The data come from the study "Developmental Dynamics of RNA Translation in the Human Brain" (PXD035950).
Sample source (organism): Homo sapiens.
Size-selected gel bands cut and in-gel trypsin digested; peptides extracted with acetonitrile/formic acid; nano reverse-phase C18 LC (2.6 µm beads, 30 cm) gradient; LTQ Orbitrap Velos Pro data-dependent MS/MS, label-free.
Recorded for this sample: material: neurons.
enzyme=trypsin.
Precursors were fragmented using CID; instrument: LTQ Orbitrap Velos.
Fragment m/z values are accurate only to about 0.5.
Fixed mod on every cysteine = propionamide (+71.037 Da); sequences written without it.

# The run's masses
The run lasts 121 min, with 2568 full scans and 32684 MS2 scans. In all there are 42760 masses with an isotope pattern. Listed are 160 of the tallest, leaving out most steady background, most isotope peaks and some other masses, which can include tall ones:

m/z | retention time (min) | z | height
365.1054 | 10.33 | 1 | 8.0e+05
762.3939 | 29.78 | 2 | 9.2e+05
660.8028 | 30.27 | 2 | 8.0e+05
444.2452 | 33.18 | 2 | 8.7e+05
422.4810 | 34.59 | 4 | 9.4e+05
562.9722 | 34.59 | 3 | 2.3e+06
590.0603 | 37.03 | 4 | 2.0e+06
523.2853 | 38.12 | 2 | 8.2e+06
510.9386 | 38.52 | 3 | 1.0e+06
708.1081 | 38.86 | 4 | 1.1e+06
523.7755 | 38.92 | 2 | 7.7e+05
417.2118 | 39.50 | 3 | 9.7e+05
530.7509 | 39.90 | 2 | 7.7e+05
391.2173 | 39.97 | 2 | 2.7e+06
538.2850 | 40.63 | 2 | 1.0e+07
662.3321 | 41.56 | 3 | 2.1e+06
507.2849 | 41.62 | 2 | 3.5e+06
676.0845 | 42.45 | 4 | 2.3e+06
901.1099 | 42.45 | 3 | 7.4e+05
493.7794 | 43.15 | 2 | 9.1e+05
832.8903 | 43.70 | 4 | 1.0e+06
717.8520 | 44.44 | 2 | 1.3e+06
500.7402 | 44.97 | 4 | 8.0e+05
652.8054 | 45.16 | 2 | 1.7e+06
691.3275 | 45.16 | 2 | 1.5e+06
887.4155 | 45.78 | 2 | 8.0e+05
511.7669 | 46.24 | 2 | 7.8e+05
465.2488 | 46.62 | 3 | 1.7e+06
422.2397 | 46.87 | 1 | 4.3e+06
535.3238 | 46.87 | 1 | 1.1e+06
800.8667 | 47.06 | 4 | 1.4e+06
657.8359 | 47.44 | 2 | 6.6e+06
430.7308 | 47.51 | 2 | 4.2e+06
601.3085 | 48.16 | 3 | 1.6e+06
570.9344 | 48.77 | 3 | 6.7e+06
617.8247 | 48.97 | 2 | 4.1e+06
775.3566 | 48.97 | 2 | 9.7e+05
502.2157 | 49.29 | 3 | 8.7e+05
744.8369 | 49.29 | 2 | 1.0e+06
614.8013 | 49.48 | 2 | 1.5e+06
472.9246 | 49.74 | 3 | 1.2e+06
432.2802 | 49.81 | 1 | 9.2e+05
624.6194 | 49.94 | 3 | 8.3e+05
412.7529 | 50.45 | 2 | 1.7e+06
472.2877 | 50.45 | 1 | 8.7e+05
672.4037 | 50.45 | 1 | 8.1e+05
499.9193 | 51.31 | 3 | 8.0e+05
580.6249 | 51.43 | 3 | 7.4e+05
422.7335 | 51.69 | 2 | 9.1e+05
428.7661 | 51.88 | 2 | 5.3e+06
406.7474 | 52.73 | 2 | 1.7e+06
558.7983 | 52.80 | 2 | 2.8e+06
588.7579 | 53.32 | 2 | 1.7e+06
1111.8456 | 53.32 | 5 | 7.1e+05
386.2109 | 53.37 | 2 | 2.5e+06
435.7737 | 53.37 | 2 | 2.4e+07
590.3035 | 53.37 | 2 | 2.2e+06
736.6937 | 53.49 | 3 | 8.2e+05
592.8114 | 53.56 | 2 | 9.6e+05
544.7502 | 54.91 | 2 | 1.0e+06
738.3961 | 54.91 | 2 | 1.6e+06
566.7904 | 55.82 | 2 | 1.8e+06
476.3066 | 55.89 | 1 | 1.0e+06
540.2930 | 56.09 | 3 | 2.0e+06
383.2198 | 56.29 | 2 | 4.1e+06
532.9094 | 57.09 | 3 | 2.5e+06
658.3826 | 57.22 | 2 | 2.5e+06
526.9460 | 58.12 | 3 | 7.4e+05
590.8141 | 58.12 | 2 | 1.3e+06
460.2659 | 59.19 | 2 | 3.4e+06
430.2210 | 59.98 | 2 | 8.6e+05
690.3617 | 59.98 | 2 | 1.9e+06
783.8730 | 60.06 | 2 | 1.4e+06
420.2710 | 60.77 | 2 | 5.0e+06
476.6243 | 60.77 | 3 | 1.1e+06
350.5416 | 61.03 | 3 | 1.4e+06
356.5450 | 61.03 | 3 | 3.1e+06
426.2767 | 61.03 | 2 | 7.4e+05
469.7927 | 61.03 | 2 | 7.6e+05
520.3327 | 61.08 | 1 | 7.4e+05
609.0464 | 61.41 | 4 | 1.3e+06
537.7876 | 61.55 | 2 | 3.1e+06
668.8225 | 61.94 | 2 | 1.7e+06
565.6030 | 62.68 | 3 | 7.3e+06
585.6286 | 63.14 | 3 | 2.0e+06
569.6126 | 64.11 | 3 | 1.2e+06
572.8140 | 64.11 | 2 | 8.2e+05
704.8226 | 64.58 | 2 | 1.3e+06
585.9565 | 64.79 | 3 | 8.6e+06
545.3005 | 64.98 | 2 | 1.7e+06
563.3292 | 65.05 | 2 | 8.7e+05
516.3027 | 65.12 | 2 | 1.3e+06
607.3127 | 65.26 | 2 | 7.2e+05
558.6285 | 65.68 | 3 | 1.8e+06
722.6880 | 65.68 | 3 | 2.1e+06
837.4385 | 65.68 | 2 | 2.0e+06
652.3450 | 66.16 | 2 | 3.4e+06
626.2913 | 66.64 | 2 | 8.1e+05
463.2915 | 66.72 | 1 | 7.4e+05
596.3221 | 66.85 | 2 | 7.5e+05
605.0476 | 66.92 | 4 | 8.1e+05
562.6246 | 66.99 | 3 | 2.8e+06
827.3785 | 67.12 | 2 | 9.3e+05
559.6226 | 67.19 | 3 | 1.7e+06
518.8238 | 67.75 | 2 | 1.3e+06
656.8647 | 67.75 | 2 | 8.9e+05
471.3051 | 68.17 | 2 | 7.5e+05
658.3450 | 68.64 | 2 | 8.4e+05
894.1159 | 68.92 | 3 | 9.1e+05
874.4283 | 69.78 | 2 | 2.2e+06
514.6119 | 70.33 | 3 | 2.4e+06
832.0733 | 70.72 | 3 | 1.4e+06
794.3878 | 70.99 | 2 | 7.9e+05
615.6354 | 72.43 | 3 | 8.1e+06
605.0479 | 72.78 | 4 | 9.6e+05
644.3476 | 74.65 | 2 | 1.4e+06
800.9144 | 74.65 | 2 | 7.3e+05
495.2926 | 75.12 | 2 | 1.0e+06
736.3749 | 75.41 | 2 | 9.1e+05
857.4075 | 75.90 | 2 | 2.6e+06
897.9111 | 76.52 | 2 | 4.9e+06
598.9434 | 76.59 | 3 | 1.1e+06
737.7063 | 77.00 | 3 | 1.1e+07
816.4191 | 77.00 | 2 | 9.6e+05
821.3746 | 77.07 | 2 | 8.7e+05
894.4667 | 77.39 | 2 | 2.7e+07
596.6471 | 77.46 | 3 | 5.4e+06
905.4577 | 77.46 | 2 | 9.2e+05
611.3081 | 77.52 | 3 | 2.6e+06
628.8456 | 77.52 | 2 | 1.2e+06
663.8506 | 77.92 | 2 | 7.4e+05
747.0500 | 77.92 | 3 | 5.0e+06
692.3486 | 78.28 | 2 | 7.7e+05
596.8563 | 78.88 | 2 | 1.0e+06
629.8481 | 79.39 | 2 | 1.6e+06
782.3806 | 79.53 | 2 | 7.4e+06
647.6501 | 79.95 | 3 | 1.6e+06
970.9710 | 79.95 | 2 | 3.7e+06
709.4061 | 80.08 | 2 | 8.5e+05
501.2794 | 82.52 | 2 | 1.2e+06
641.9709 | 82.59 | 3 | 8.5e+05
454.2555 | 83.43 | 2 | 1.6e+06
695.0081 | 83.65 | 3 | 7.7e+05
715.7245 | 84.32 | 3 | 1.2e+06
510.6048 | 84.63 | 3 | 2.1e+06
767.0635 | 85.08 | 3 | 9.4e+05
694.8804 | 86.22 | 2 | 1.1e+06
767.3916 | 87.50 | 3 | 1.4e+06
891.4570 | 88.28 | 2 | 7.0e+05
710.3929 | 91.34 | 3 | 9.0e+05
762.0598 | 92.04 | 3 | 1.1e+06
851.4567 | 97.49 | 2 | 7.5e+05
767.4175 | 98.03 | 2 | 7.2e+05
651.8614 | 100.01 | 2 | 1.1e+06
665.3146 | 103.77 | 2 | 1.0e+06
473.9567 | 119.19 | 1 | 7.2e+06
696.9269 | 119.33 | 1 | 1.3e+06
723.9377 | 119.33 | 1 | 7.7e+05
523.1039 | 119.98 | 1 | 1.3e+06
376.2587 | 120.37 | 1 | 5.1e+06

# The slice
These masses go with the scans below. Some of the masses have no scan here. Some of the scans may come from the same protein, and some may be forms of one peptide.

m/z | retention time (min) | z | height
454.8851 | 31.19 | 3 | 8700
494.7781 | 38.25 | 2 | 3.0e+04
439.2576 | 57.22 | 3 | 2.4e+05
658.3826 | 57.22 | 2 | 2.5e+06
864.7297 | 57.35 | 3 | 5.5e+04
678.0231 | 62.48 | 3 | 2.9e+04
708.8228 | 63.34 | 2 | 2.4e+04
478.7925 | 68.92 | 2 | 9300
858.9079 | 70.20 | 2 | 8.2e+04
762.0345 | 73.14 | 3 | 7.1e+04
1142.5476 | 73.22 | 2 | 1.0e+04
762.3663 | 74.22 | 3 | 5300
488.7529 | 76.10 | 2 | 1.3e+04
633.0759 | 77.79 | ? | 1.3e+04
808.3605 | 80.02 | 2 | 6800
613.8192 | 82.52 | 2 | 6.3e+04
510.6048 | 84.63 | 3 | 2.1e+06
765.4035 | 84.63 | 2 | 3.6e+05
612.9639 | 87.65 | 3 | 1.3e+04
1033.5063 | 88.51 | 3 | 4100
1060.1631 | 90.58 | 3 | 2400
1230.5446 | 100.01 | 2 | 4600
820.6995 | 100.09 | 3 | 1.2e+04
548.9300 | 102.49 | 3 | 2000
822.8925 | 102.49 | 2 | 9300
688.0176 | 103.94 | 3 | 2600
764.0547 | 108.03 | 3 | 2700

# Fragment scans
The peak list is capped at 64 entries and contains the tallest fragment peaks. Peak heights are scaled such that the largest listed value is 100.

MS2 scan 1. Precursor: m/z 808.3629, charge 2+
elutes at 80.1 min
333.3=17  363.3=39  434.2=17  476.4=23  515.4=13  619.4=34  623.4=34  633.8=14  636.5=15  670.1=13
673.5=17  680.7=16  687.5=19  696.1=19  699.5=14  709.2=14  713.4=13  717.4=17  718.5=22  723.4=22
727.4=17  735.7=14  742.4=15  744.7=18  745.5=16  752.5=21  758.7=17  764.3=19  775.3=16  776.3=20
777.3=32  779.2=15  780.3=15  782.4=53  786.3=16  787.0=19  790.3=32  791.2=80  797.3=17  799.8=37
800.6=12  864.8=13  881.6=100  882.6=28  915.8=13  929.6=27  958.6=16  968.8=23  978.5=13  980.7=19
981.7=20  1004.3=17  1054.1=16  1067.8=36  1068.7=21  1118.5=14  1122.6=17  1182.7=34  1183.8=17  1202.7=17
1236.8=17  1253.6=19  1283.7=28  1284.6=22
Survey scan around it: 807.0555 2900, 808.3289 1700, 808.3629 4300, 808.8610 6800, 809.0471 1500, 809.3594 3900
Fragment matches: 881.6 -> y(7); 363.3 -> y(3); 799.8 -> precursor-H2O++; 1067.8 -> y(9); 1182.7 -> y(10); 623.4 -> y(5); 1283.7 -> y(11); 882.6 -> y(7) isotope; 476.4 -> y(4); 1284.6 -> y(11) isotope; 752.5 -> y(6); 1068.7 -> y(9) isotope; 1253.6 -> b(10); 980.7 -> y(8); 1183.8 -> y(10) isotope; 434.2 -> b(3); 717.4 -> b(6)-H2O; 1122.6 -> b(9)-H2O; 333.3 -> b(2); 699.5 -> y(12)++
Assignment: W[+31.9898]NTDSVEEFLSEK, 0.90
From: Selenoprotein F (SELENOF, O60613)

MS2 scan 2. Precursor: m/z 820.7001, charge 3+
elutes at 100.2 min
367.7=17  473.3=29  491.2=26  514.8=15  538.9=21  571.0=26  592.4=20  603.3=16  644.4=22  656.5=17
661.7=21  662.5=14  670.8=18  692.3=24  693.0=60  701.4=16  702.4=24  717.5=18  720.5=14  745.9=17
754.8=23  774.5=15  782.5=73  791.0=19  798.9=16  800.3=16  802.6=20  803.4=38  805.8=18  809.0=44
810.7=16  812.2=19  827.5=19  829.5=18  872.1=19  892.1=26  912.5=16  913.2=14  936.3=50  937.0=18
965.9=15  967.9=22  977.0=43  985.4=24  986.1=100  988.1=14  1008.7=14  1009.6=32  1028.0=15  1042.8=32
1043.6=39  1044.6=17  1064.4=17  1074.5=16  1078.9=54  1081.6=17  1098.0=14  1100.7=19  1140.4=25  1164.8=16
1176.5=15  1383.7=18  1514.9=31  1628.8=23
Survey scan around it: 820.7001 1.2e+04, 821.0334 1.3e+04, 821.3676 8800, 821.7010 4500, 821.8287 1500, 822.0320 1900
Fragment matches: 1078.9 -> b(20)++; 936.3 -> b(17)++; 1009.6 -> b(10)-H2O; 1042.8 -> b(19)++; 1514.9 -> b(14); 473.3 -> y(5)-H2O; 491.2 -> y(5); 571.0 -> b(11)++; 1140.4 -> b(11); 692.3 -> b(13)++; 985.4 -> b(18)++; 827.5 -> b(8); 1383.7 -> b(13); 1164.8 -> b(22)++
Assignment: SLGQNPTEAELQDMINEVDADGN, 0.90
From: Calmodulin-1 (CALM1, P0DP23)

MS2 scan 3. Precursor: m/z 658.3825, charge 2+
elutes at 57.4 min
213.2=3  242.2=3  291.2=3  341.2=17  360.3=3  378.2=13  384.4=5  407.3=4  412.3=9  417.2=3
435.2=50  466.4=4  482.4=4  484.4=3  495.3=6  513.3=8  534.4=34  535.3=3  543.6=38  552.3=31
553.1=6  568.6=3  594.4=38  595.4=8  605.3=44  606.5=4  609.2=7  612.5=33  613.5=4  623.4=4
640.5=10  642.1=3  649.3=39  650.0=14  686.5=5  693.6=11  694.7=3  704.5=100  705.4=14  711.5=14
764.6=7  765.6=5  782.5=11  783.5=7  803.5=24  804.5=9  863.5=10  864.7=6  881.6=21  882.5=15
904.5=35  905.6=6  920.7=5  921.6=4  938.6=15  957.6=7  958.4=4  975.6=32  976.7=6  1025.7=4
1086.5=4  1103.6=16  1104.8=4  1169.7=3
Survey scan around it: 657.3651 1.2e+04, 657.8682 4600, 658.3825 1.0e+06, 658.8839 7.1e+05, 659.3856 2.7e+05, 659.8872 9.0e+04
Fragment matches: 704.5 -> y(8); 435.2 -> y(5); 605.3 -> y(7); 649.3 -> precursor-H2O++; 594.4 -> b(6)-H2O; 904.5 -> y(10); 534.4 -> y(6); 612.5 -> b(6); 975.6 -> y(11); 552.3 -> y(12)++; 803.5 -> y(9); 881.6 -> b(9); 341.2 -> b(3); 1103.6 -> y(12); 938.6 -> b(10); 882.5 -> b(9) isotope; 711.5 -> b(7); 705.4 -> y(8) isotope; 378.2 -> y(4); 782.5 -> b(8); 693.6 -> b(7)-H2O; 863.5 -> b(9)-H2O; 804.5 -> y(9) isotope; 412.3 -> b(4); 513.3 -> b(5); 783.5 -> b(8) isotope; 764.6 -> b(8)-H2O; 957.6 -> y(11)-H2O; 495.3 -> b(5)-H2O; 976.7 -> y(11) isotope; 905.6 -> y(10) isotope; 920.7 -> b(10)-H2O; 686.5 -> y(8)-H2O; 606.5 -> y(7) isotope; 1025.7 -> b(11); 613.5 -> b(6) isotope; 958.4 -> y(11)-H2O isotope; 535.3 -> y(6) isotope; 417.2 -> y(5)-H2O; 213.2 -> b(2); 291.2 -> y(3); 360.3 -> y(4)-H2O; 694.7 -> b(7)-H2O isotope; 1169.7 -> b(13)
Assignment: VLQATVVAVGSGSK, 0.99
From: 10 kDa heat shock protein, mitochondrial (HSPE1, P61604)

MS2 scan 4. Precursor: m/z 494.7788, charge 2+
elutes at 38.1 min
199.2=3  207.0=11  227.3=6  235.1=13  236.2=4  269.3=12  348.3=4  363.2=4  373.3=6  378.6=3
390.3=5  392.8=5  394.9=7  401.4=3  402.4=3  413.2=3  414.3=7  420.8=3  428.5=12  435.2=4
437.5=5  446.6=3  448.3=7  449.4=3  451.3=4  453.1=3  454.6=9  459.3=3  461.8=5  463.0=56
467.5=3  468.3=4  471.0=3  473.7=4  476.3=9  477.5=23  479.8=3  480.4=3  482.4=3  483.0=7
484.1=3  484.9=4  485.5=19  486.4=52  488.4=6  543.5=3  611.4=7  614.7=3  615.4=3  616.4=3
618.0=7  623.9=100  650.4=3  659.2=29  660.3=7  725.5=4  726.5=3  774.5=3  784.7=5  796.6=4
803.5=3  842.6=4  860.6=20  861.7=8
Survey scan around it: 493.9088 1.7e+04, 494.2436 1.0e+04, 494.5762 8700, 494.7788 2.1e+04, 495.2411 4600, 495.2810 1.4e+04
Fragment matches: 486.4 -> y(4); 860.6 -> y(8); 861.7 -> y(8) isotope; 373.3 -> y(3); 468.3 -> y(4)-H2O; 803.5 -> y(7)
Assignment: KGGIM[+15.9949]LPEK, 0.95
From: 10 kDa heat shock protein, mitochondrial (HSPE1, P61604)

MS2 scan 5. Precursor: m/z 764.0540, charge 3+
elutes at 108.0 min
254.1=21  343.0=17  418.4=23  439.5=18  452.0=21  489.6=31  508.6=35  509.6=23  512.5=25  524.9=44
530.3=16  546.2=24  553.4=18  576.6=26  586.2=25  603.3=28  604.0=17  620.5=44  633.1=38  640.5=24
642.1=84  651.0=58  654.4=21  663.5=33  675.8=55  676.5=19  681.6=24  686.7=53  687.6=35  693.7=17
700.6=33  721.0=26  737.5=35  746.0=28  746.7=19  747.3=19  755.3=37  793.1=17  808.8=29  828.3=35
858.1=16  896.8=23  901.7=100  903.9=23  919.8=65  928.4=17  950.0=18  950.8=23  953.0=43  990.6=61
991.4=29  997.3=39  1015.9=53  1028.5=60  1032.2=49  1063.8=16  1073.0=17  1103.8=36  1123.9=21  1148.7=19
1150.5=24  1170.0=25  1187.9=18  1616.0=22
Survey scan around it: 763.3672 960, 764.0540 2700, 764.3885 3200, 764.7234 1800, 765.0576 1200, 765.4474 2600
Fragment matches: 901.7 -> b(17)++; 642.1 -> b(12)-H2O++; 919.8 -> y(9); 990.6 -> y(10); 651.0 -> b(12)++; 675.8 -> y(7); 1015.9 -> b(9); 686.7 -> b(13)++; 1103.8 -> y(11); 489.6 -> y(5); 808.8 -> b(15)++; 603.3 -> y(12)++; 576.6 -> y(6); 418.4 -> y(4); 1616.0 -> b(15); 746.7 -> a(7); 1187.9 -> b(11); 928.4 -> b(18)-H2O++; 858.1 -> b(16)++; 1063.8 -> b(21)-H2O++
Assignment: IDM[+15.9949]VDSPQLATLADEVSASLAK, 0.90
From: Microtubule-associated protein tau (MAPT, P10636)

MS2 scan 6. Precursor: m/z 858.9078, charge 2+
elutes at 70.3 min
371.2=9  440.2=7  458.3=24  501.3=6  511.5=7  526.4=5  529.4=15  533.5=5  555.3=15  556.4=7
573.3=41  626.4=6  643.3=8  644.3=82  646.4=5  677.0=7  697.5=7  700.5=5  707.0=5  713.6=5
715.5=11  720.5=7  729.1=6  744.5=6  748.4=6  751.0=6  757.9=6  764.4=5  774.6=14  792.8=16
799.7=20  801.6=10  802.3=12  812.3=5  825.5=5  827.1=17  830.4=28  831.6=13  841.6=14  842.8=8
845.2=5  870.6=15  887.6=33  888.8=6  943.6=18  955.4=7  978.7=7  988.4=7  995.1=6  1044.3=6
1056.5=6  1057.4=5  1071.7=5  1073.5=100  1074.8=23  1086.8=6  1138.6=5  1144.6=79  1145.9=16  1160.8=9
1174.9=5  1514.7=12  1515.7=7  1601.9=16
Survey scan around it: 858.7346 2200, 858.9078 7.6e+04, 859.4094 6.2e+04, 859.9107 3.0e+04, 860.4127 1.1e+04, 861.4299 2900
Fragment matches: 1073.5 -> b(9); 644.3 -> y(7); 1144.6 -> b(10); 573.3 -> y(6); 887.6 -> b(7); 830.4 -> y(9); 458.3 -> y(5)-H2O; 943.6 -> y(10); 1601.9 -> b(15); 870.6 -> b(7)-NH3; 555.3 -> y(6)-H2O; 774.6 -> b(6); 831.6 -> y(9) isotope; 1514.7 -> b(14); 371.2 -> y(4)-H2O; 556.4 -> y(6)-H2O isotope; 1515.7 -> b(14) isotope; 626.4 -> y(7)-H2O; 501.3 -> b(4)-NH3; 1056.5 -> b(9)-NH3; 812.3 -> y(9)-H2O; 646.4 -> b(5); 1071.7 -> y(11)
Assignment: LEFQQQLGEAPSDASP, 0.90
From: Bublin coiled-coil protein (BBLN, Q9BUW7)

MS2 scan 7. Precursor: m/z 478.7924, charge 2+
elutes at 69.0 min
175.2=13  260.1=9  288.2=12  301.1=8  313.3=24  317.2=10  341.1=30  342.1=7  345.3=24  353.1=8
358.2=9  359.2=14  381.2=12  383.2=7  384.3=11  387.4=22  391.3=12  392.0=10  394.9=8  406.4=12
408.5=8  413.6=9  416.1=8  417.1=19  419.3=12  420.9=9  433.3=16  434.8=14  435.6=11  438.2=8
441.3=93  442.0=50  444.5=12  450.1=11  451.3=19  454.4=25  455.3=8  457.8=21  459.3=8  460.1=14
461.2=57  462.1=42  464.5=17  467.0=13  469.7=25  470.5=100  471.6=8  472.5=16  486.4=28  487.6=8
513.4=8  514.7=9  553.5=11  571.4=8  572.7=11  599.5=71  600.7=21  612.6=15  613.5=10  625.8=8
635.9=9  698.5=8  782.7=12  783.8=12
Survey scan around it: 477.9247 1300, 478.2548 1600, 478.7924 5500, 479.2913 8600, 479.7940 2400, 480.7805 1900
Fragment matches: 341.1 -> b(3); 345.3 -> y(4); 313.3 -> a(3); 612.6 -> b(6); 175.2 -> y(2); 444.5 -> y(5); 782.7 -> b(8); 384.3 -> a(4); 513.4 -> b(5)
Assignment: VLQATVVAVG, 0.30; or another sequence or form, 0.70
From: 10 kDa heat shock protein, mitochondrial (HSPE1, P61604), if the peptide is right

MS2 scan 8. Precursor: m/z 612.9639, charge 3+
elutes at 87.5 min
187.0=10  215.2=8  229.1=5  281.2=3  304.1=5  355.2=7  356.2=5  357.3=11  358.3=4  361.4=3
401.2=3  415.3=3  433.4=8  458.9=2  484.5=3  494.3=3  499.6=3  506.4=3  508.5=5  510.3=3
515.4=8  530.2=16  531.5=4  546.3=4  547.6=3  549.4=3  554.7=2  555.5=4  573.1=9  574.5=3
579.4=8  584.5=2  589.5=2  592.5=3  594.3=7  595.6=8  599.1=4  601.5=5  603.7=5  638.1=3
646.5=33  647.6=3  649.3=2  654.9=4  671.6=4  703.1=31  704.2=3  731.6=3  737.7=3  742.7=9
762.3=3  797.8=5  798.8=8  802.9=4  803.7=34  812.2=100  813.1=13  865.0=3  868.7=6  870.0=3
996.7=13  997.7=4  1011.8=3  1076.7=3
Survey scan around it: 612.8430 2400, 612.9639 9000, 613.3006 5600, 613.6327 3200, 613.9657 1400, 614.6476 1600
Fragment matches: 812.2 -> y(12)++; 646.5 -> y(10)++; 703.1 -> y(11)++ or b(11)++; 530.2 -> y(4); 187.0 -> a(2); 573.1 -> y(9)++; 433.4 -> y(3) or b(3); 579.4 -> y(13)+++; 215.2 -> b(2); 515.4 -> y(8)++; 868.7 -> y(13)++; 304.1 -> y(2); 546.3 -> b(4); 458.9 -> y(7)++
Assignment: TLW[+31.9898]LFDIDRDPEER, 0.90
From: Arylsulfatase B (ARSB, P15848)

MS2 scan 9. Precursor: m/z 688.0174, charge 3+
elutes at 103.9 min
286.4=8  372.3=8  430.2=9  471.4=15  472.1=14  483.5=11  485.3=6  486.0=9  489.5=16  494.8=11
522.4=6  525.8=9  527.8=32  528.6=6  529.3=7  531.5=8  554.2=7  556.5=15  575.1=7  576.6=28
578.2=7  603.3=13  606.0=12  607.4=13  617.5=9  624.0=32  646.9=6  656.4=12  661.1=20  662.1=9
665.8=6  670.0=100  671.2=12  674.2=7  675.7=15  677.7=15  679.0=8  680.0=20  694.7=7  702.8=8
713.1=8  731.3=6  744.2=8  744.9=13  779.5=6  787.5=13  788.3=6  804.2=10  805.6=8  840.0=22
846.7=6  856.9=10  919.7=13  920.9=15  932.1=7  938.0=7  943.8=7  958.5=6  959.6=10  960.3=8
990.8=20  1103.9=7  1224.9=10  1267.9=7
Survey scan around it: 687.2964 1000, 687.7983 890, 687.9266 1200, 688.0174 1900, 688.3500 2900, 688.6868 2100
Compared with scan 5, this peptide measures about 228.11 Da lighter. Recurring here: scan 5's y(5), y(6), y(7), y(9), y(10), y(11) and y(12)++. Moved by the same mass, divided by the ion's charge: that scan's b(11) to 959.6 (b(9) here), b(15)++ to 694.7 (b(13)++ here), b(16)++ to 744.2 (b(14)++ here).
Fragment matches: 527.8 -> b(10)-H2O++; 576.6 -> y(6); 990.8 -> y(10); 489.5 -> y(5); 675.7 -> y(7); 787.5 -> b(7) or b(15)++; 919.7 -> y(9); 603.3 -> y(12)++; 656.4 -> b(6)-H2O; 959.6 -> b(9); 744.2 -> b(14)++; 694.7 -> b(13)++; 1103.9 -> y(11)
Assignment: M[+15.9949]VDSPQLATLADEVSASLAK, 0.99
From: Microtubule-associated protein tau (MAPT, P10636)

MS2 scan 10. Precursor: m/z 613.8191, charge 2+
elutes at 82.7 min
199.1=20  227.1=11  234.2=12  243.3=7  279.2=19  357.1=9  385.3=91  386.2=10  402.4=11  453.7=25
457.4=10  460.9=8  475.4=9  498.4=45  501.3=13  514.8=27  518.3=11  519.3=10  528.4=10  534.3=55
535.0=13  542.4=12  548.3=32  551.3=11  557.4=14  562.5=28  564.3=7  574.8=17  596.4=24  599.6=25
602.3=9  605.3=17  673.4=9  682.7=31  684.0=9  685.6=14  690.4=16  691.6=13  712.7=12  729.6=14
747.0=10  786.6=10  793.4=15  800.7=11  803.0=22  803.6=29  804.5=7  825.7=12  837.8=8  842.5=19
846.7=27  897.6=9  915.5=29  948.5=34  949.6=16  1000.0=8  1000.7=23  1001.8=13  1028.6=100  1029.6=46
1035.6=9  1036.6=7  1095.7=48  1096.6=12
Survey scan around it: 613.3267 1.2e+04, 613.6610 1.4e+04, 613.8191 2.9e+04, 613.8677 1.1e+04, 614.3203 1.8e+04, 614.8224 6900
Fragment matches: 1028.6 -> y(8); 1095.7 -> b(9); 1029.6 -> y(8) isotope; 948.5 -> b(8); 548.3 -> b(9)++; 915.5 -> y(7); 514.8 -> y(8)++; 199.1 -> b(2); 279.2 -> y(2); 949.6 -> b(8) isotope; 557.4 -> y(4); 542.4 -> b(5); 1096.6 -> b(9) isotope; 564.3 -> y(9)++
Assignment: VVLDDKDYFL, 0.99
From: 10 kDa heat shock protein, mitochondrial (HSPE1, P61604)

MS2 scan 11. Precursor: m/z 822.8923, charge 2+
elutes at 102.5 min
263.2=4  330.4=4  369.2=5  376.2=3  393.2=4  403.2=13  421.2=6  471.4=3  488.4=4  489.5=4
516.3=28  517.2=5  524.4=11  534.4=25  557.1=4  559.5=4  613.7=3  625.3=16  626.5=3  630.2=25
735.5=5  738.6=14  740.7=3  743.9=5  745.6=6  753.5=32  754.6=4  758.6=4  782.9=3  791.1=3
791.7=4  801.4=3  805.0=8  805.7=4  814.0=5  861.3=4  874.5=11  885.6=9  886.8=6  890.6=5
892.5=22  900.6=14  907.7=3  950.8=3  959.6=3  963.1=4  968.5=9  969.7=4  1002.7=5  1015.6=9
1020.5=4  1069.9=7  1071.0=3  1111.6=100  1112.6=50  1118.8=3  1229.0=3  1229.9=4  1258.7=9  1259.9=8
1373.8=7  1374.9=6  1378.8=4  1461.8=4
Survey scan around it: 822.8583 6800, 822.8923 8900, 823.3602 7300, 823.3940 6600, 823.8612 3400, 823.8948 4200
Fragment matches: 1111.6 -> y(9); 1112.6 -> y(9) isotope; 516.3 -> b(5)-H2O; 534.4 -> b(5); 630.2 -> y(10)++; 625.3 -> y(5); 738.6 -> y(6); 524.4 -> y(4); 885.6 -> y(7); 1258.7 -> y(10); 1373.8 -> y(11); 886.8 -> y(7) isotope; 1374.9 -> y(11) isotope; 1002.7 -> b(9)-H2O; 517.2 -> b(5)-H2O isotope; 814.0 -> precursor-H2O++; 369.2 -> b(4)-H2O; 393.2 -> y(3); 1020.5 -> b(9); 376.2 -> y(3)-NH3; 907.7 -> b(8)
Assignment: GTIDFPEFLTMM[+15.9949]AR, 0.90; or GTIDFPEFLTM[+15.9949]MAR, 0.10
The fragments leave the site open.
From: Calmodulin-1 (CALM1, P0DP23)

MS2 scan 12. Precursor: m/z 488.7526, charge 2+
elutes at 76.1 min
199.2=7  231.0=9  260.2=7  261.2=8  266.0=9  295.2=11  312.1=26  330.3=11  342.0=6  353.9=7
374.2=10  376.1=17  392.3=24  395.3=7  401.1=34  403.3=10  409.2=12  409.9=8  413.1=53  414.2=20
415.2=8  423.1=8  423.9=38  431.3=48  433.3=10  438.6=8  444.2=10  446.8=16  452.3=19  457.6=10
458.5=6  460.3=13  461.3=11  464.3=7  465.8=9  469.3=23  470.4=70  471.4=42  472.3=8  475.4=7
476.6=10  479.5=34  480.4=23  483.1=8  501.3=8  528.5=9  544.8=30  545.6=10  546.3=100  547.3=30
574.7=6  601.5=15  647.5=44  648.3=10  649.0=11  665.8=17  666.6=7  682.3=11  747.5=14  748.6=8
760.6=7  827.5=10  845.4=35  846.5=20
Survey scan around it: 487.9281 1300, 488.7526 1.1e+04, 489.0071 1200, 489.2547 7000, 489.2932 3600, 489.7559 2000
Fragment matches: 546.3 -> y(5); 431.3 -> b(4); 647.5 -> y(6); 845.4 -> b(8); 479.5 -> precursor-H2O++; 547.3 -> y(5) isotope; 392.3 -> y(3); 846.5 -> b(8) isotope; 460.3 -> a(5); 682.3 -> b(7); 330.3 -> b(3); 295.2 -> y(2); 827.5 -> b(8)-H2O; 403.3 -> a(4); 374.2 -> y(3)-H2O; 760.6 -> y(7); 199.2 -> b(2)-H2O
Assignment: ESLTGPPYL, 0.99
From: N-alpha-acetyltransferase 38, NatC auxiliary subunit (NAA38, Q9BRA0)

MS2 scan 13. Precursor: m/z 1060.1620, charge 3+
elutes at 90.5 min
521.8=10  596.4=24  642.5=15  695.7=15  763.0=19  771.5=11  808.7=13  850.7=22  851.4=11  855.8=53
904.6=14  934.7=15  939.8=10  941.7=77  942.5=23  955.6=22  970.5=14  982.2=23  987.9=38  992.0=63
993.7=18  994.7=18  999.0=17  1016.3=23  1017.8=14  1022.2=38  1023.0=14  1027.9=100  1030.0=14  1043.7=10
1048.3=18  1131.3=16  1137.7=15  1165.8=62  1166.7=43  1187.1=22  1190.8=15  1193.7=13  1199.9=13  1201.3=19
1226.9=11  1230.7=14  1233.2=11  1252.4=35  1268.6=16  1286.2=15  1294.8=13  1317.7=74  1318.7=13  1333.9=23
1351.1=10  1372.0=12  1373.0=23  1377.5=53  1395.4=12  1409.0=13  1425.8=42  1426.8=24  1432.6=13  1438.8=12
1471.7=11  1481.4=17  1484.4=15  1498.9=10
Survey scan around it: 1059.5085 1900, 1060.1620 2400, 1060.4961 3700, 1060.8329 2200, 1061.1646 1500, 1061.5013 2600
Fragment matches: 1027.9 -> precursor-H3PO4+++; 941.7 -> y(17)++; 1317.7 -> y(23)++; 1165.8 -> y(10); 855.8 -> y(15)++; 1166.7 -> y(10) isotope; 1425.8 -> y(25)++; 596.4 -> y(5); 993.7 -> y(26)+++; 1131.3 -> y(20)++; 1268.6 -> y(23)-H3PO4++; 1484.4 -> y(27)-H3PO4++; 1294.8 -> y(11); 1193.7 -> b(22)-H3PO4++
Assignment: ISQSEDEES[+79.9663]IVGDGETKEPFLLVQYSAK, 0.80; or another sequence or form, 0.20
From: Stannin (SNN, O75324), if the peptide is right

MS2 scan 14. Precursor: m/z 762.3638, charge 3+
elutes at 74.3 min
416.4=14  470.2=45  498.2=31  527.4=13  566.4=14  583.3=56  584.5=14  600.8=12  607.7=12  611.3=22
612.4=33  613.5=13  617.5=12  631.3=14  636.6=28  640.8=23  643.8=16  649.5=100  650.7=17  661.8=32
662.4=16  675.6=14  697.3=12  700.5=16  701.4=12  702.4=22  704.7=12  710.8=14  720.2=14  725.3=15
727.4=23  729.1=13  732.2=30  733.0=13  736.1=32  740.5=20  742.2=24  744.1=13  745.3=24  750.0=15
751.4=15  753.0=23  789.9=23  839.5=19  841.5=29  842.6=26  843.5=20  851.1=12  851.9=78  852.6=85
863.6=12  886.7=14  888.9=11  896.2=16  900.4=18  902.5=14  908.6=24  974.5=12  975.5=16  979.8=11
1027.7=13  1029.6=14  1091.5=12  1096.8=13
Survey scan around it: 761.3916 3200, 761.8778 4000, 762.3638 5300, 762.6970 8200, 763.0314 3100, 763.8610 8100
Fragment matches: 649.5 -> b(11)-H2O++; 851.9 -> y(14)++; 583.3 -> b(5); 470.2 -> b(4); 612.4 -> y(5); 841.5 -> y(7); 908.6 -> y(15)++; 727.4 -> y(6); 1029.6 -> y(17)++; 416.4 -> y(3); 584.5 -> b(5) isotope; 613.5 -> y(5) isotope
Assignment: NIELICQEN[+0.9840]EGENDPVLQR, 0.60; or NIELICQ[+0.9840]ENEGENDPVLQR, 0.25; or NIELICQENEGEN[+0.9840]DPVLQR, 0.05
The fragments leave the site open.
From: Microtubule-associated protein RP/EB family member 1 (MAPRE1, Q15691)

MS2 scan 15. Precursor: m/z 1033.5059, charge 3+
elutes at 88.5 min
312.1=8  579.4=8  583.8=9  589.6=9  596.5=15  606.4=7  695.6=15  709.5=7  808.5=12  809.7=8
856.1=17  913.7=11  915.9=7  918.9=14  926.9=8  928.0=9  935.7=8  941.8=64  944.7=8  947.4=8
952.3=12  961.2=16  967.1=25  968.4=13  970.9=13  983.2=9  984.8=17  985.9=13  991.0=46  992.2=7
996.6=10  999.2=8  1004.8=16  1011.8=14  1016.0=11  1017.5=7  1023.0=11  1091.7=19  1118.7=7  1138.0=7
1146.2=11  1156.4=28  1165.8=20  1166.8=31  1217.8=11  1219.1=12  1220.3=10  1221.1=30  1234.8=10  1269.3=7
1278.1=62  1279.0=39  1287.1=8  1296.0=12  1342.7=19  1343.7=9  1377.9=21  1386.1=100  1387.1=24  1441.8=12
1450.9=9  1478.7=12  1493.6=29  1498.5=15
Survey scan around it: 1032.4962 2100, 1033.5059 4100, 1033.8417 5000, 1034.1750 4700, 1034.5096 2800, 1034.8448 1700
Fragment matches: 1386.1 -> y(25)++; 941.8 -> y(17)++; 1278.1 -> y(23)++; 991.0 -> y(18)++; 1493.6 -> y(27)++; 1165.8 -> y(10); 695.6 -> y(6); 596.5 -> y(5); 808.5 -> y(7); 1217.8 -> b(11); 1146.2 -> b(21)++; 1016.0 -> b(19)++; 579.4 -> y(5)-NH3; 1118.7 -> b(10)
Assignment: ISQSEDEESIVGDGETKEPFLLVQYSAK, 0.90
From: Stannin (SNN, O75324)

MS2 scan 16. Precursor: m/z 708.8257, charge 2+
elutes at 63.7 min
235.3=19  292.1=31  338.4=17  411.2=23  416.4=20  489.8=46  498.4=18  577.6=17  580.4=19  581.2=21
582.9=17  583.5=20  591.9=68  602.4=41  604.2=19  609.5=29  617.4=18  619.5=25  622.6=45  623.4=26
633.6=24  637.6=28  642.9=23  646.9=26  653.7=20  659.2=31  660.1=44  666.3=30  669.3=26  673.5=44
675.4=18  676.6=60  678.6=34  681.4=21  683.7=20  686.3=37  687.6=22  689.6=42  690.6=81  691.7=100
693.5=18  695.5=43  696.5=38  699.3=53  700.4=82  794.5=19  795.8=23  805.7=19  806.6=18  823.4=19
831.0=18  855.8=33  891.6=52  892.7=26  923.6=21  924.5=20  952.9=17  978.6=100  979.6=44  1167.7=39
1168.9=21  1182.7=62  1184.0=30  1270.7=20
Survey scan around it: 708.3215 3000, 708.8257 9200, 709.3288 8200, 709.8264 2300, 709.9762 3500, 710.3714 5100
Fragment matches: 978.6 -> y(9); 591.9 -> y(11)++; 1182.7 -> y(11); 891.6 -> y(8); 489.8 -> y(9)++; 673.5 -> y(12)++; 979.6 -> y(9) isotope; 602.4 -> y(6); 292.1 -> b(3); 892.7 -> y(8) isotope; 416.4 -> y(4); 1270.7 -> b(12); 235.3 -> b(2); 498.4 -> a(5)
Assignment: AYGFSCDGEGVLK, 0.99
From: Protein C10 (C12orf57, Q99622)

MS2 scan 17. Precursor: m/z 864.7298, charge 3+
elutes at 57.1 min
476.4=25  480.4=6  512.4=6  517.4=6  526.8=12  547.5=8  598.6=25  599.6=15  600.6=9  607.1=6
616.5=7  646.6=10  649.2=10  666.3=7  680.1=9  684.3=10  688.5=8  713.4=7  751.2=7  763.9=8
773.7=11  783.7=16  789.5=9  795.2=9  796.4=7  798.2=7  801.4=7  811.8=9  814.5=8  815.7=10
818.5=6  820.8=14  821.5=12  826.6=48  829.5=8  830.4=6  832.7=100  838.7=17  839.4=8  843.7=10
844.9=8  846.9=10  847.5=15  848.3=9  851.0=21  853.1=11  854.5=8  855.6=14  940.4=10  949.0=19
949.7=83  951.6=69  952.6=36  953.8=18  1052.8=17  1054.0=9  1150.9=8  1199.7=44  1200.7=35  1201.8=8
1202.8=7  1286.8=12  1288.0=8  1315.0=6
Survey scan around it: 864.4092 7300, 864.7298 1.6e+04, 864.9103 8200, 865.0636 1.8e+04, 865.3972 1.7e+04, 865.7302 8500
Fragment matches: none made
Assignment: unknown

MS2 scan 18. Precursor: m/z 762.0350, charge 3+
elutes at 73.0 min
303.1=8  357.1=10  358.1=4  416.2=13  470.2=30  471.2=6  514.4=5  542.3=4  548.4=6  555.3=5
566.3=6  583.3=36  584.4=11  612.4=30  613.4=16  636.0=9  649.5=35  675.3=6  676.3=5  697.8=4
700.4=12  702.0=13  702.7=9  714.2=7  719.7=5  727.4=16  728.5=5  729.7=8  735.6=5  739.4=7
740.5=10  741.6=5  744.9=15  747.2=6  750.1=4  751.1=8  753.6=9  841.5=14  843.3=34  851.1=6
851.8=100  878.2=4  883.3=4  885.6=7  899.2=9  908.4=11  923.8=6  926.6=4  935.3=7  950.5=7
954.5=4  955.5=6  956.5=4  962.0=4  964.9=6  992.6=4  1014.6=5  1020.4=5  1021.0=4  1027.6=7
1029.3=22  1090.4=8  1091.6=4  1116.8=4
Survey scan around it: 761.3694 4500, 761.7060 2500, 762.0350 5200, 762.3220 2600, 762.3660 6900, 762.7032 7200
Fragment matches: 851.8 -> y(14)++; 583.3 -> b(5); 470.2 -> b(4); 612.4 -> y(5); 1029.3 -> y(17)++; 727.4 -> y(6); 613.4 -> y(5) isotope; 841.5 -> y(7); 416.2 -> y(3); 700.4 -> y(12)++; 908.4 -> y(15)++; 584.4 -> b(5) isotope; 357.1 -> b(3); 636.0 -> y(11)++; 303.1 -> y(2); 739.4 -> b(6)-H2O; 1027.6 -> y(9); 566.3 -> b(5)-NH3; 471.2 -> b(4) isotope; 514.4 -> y(9)++; 1014.6 -> b(8); 728.5 -> y(6) isotope
Assignment: NIELICQENEGENDPVLQR, 0.99
From: Microtubule-associated protein RP/EB family member 1 (MAPRE1, Q15691)

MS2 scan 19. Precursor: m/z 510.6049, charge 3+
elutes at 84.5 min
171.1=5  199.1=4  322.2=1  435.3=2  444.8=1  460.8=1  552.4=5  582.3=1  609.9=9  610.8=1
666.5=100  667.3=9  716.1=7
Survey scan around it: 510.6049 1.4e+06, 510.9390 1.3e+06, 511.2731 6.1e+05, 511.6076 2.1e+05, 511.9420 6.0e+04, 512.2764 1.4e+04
Compared with scan 10, the neutral mass is about 303.17 Da heavier. Recurring here: that scan's b(2). Shifted by that mass, divided by the ion's charge: that scan's y(2) to 582.3 (y(4) here), y(8)++ to 666.5 (y(10)++ here), y(9)++ to 716.1 (y(11)++ here).
Fragment matches: 666.5 -> y(10)++; 609.9 -> y(9)++; 716.1 -> y(11)++; 552.4 -> y(8)++; 171.1 -> a(2); 199.1 -> b(2); 435.3 -> y(3); 322.2 -> y(2); 582.3 -> y(4)
Assignment: VVLDDKDYFLFR, 0.99
From: 10 kDa heat shock protein, mitochondrial (HSPE1, P61604)

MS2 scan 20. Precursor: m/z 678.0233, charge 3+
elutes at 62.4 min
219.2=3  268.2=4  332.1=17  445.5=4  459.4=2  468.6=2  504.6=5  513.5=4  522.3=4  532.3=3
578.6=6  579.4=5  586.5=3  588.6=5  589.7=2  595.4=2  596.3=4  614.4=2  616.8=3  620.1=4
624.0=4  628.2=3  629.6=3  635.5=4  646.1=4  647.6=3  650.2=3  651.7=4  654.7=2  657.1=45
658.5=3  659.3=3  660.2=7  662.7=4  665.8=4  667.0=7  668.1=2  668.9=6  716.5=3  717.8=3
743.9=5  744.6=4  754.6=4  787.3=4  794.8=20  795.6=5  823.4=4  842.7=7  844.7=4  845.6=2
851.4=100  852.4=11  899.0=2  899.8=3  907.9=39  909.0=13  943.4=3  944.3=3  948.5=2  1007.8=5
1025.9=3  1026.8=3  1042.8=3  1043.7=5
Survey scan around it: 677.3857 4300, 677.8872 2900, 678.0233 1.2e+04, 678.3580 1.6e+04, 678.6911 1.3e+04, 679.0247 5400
Fragment matches: 851.4 -> y(14)++; 907.9 -> y(15)++; 794.8 -> y(13)++; 332.1 -> b(3); 588.6 -> y(5); 445.5 -> b(4); 844.7 -> y(7); 716.5 -> y(6); 647.6 -> b(6); 1025.9 -> b(9); 219.2 -> b(2); 589.7 -> y(5) isotope; 845.6 -> y(7) isotope; 459.4 -> y(4)
Assignment: M[+15.9949]AIITTHLQYQQEAIQK, 0.99
From: BLOC-1-related complex subunit 7 (BORCS7, Q96B45)

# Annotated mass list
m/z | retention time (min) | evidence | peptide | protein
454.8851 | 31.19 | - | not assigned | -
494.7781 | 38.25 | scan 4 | KGGIM[+15.9949]LPEK | HSPE1
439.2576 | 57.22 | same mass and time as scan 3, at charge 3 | VLQATVVAVGSGSK | HSPE1
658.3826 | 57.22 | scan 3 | VLQATVVAVGSGSK | HSPE1
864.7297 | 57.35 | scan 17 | not assigned | -
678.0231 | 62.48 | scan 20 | M[+15.9949]AIITTHLQYQQEAIQK | BORCS7
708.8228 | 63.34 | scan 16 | AYGFSCDGEGVLK | C12orf57
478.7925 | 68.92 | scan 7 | VLQATVVAVG (only a guess) | HSPE1, if the peptide is right
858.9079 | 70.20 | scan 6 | LEFQQQLGEAPSDASP | BBLN
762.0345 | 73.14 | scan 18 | NIELICQENEGENDPVLQR | MAPRE1
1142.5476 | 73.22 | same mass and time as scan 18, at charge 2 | NIELICQENEGENDPVLQR | MAPRE1
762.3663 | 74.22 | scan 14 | NIELICQEN[+0.9840]EGENDPVLQR (site uncertain) | MAPRE1
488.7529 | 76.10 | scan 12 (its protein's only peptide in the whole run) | ESLTGPPYL | NAA38 (rests on one peptide)
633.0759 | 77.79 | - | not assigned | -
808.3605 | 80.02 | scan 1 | W[+31.9898]NTDSVEEFLSEK | SELENOF
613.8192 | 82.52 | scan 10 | VVLDDKDYFL | HSPE1
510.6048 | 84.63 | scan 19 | VVLDDKDYFLFR | HSPE1
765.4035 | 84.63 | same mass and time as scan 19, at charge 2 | VVLDDKDYFLFR | HSPE1
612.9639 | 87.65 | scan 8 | TLW[+31.9898]LFDIDRDPEER | ARSB
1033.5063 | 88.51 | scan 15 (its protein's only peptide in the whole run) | ISQSEDEESIVGDGETKEPFLLVQYSAK | SNN (rests on one peptide)
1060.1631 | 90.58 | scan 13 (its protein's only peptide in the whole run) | ISQSEDEES[+79.9663]IVGDGETKEPFLLVQYSAK (uncertain) | SNN, if the peptide is right (rests on one peptide)
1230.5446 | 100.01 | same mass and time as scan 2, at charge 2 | SLGQNPTEAELQDMINEVDADGN | CALM1
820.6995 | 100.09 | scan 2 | SLGQNPTEAELQDMINEVDADGN | CALM1
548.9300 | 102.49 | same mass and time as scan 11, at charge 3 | GTIDFPEFLTMM[+15.9949]AR (site uncertain) | CALM1
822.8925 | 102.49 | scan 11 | GTIDFPEFLTMM[+15.9949]AR (site uncertain) | CALM1
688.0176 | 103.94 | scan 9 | M[+15.9949]VDSPQLATLADEVSASLAK | MAPT
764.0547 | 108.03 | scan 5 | IDM[+15.9949]VDSPQLATLADEVSASLAK | MAPT

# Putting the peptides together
- Scans 2 and 11: 2 peptides of Calmodulin-1 (CALM1, P0DP23). These scans cover residues 39-75 of its 149 residues.
- Scans 3, 4, 10 and 19: 4 peptides of 10 kDa heat shock protein, mitochondrial (HSPE1, P61604). These scans cover residues 28-36, 41-54 and 81-92 of its 102 residues. Scan 7 may belong here too.
- Scans 5 and 9: 2 peptides of Microtubule-associated protein tau (MAPT, P10636). These scans cover residues 734-755 of its 758 residues.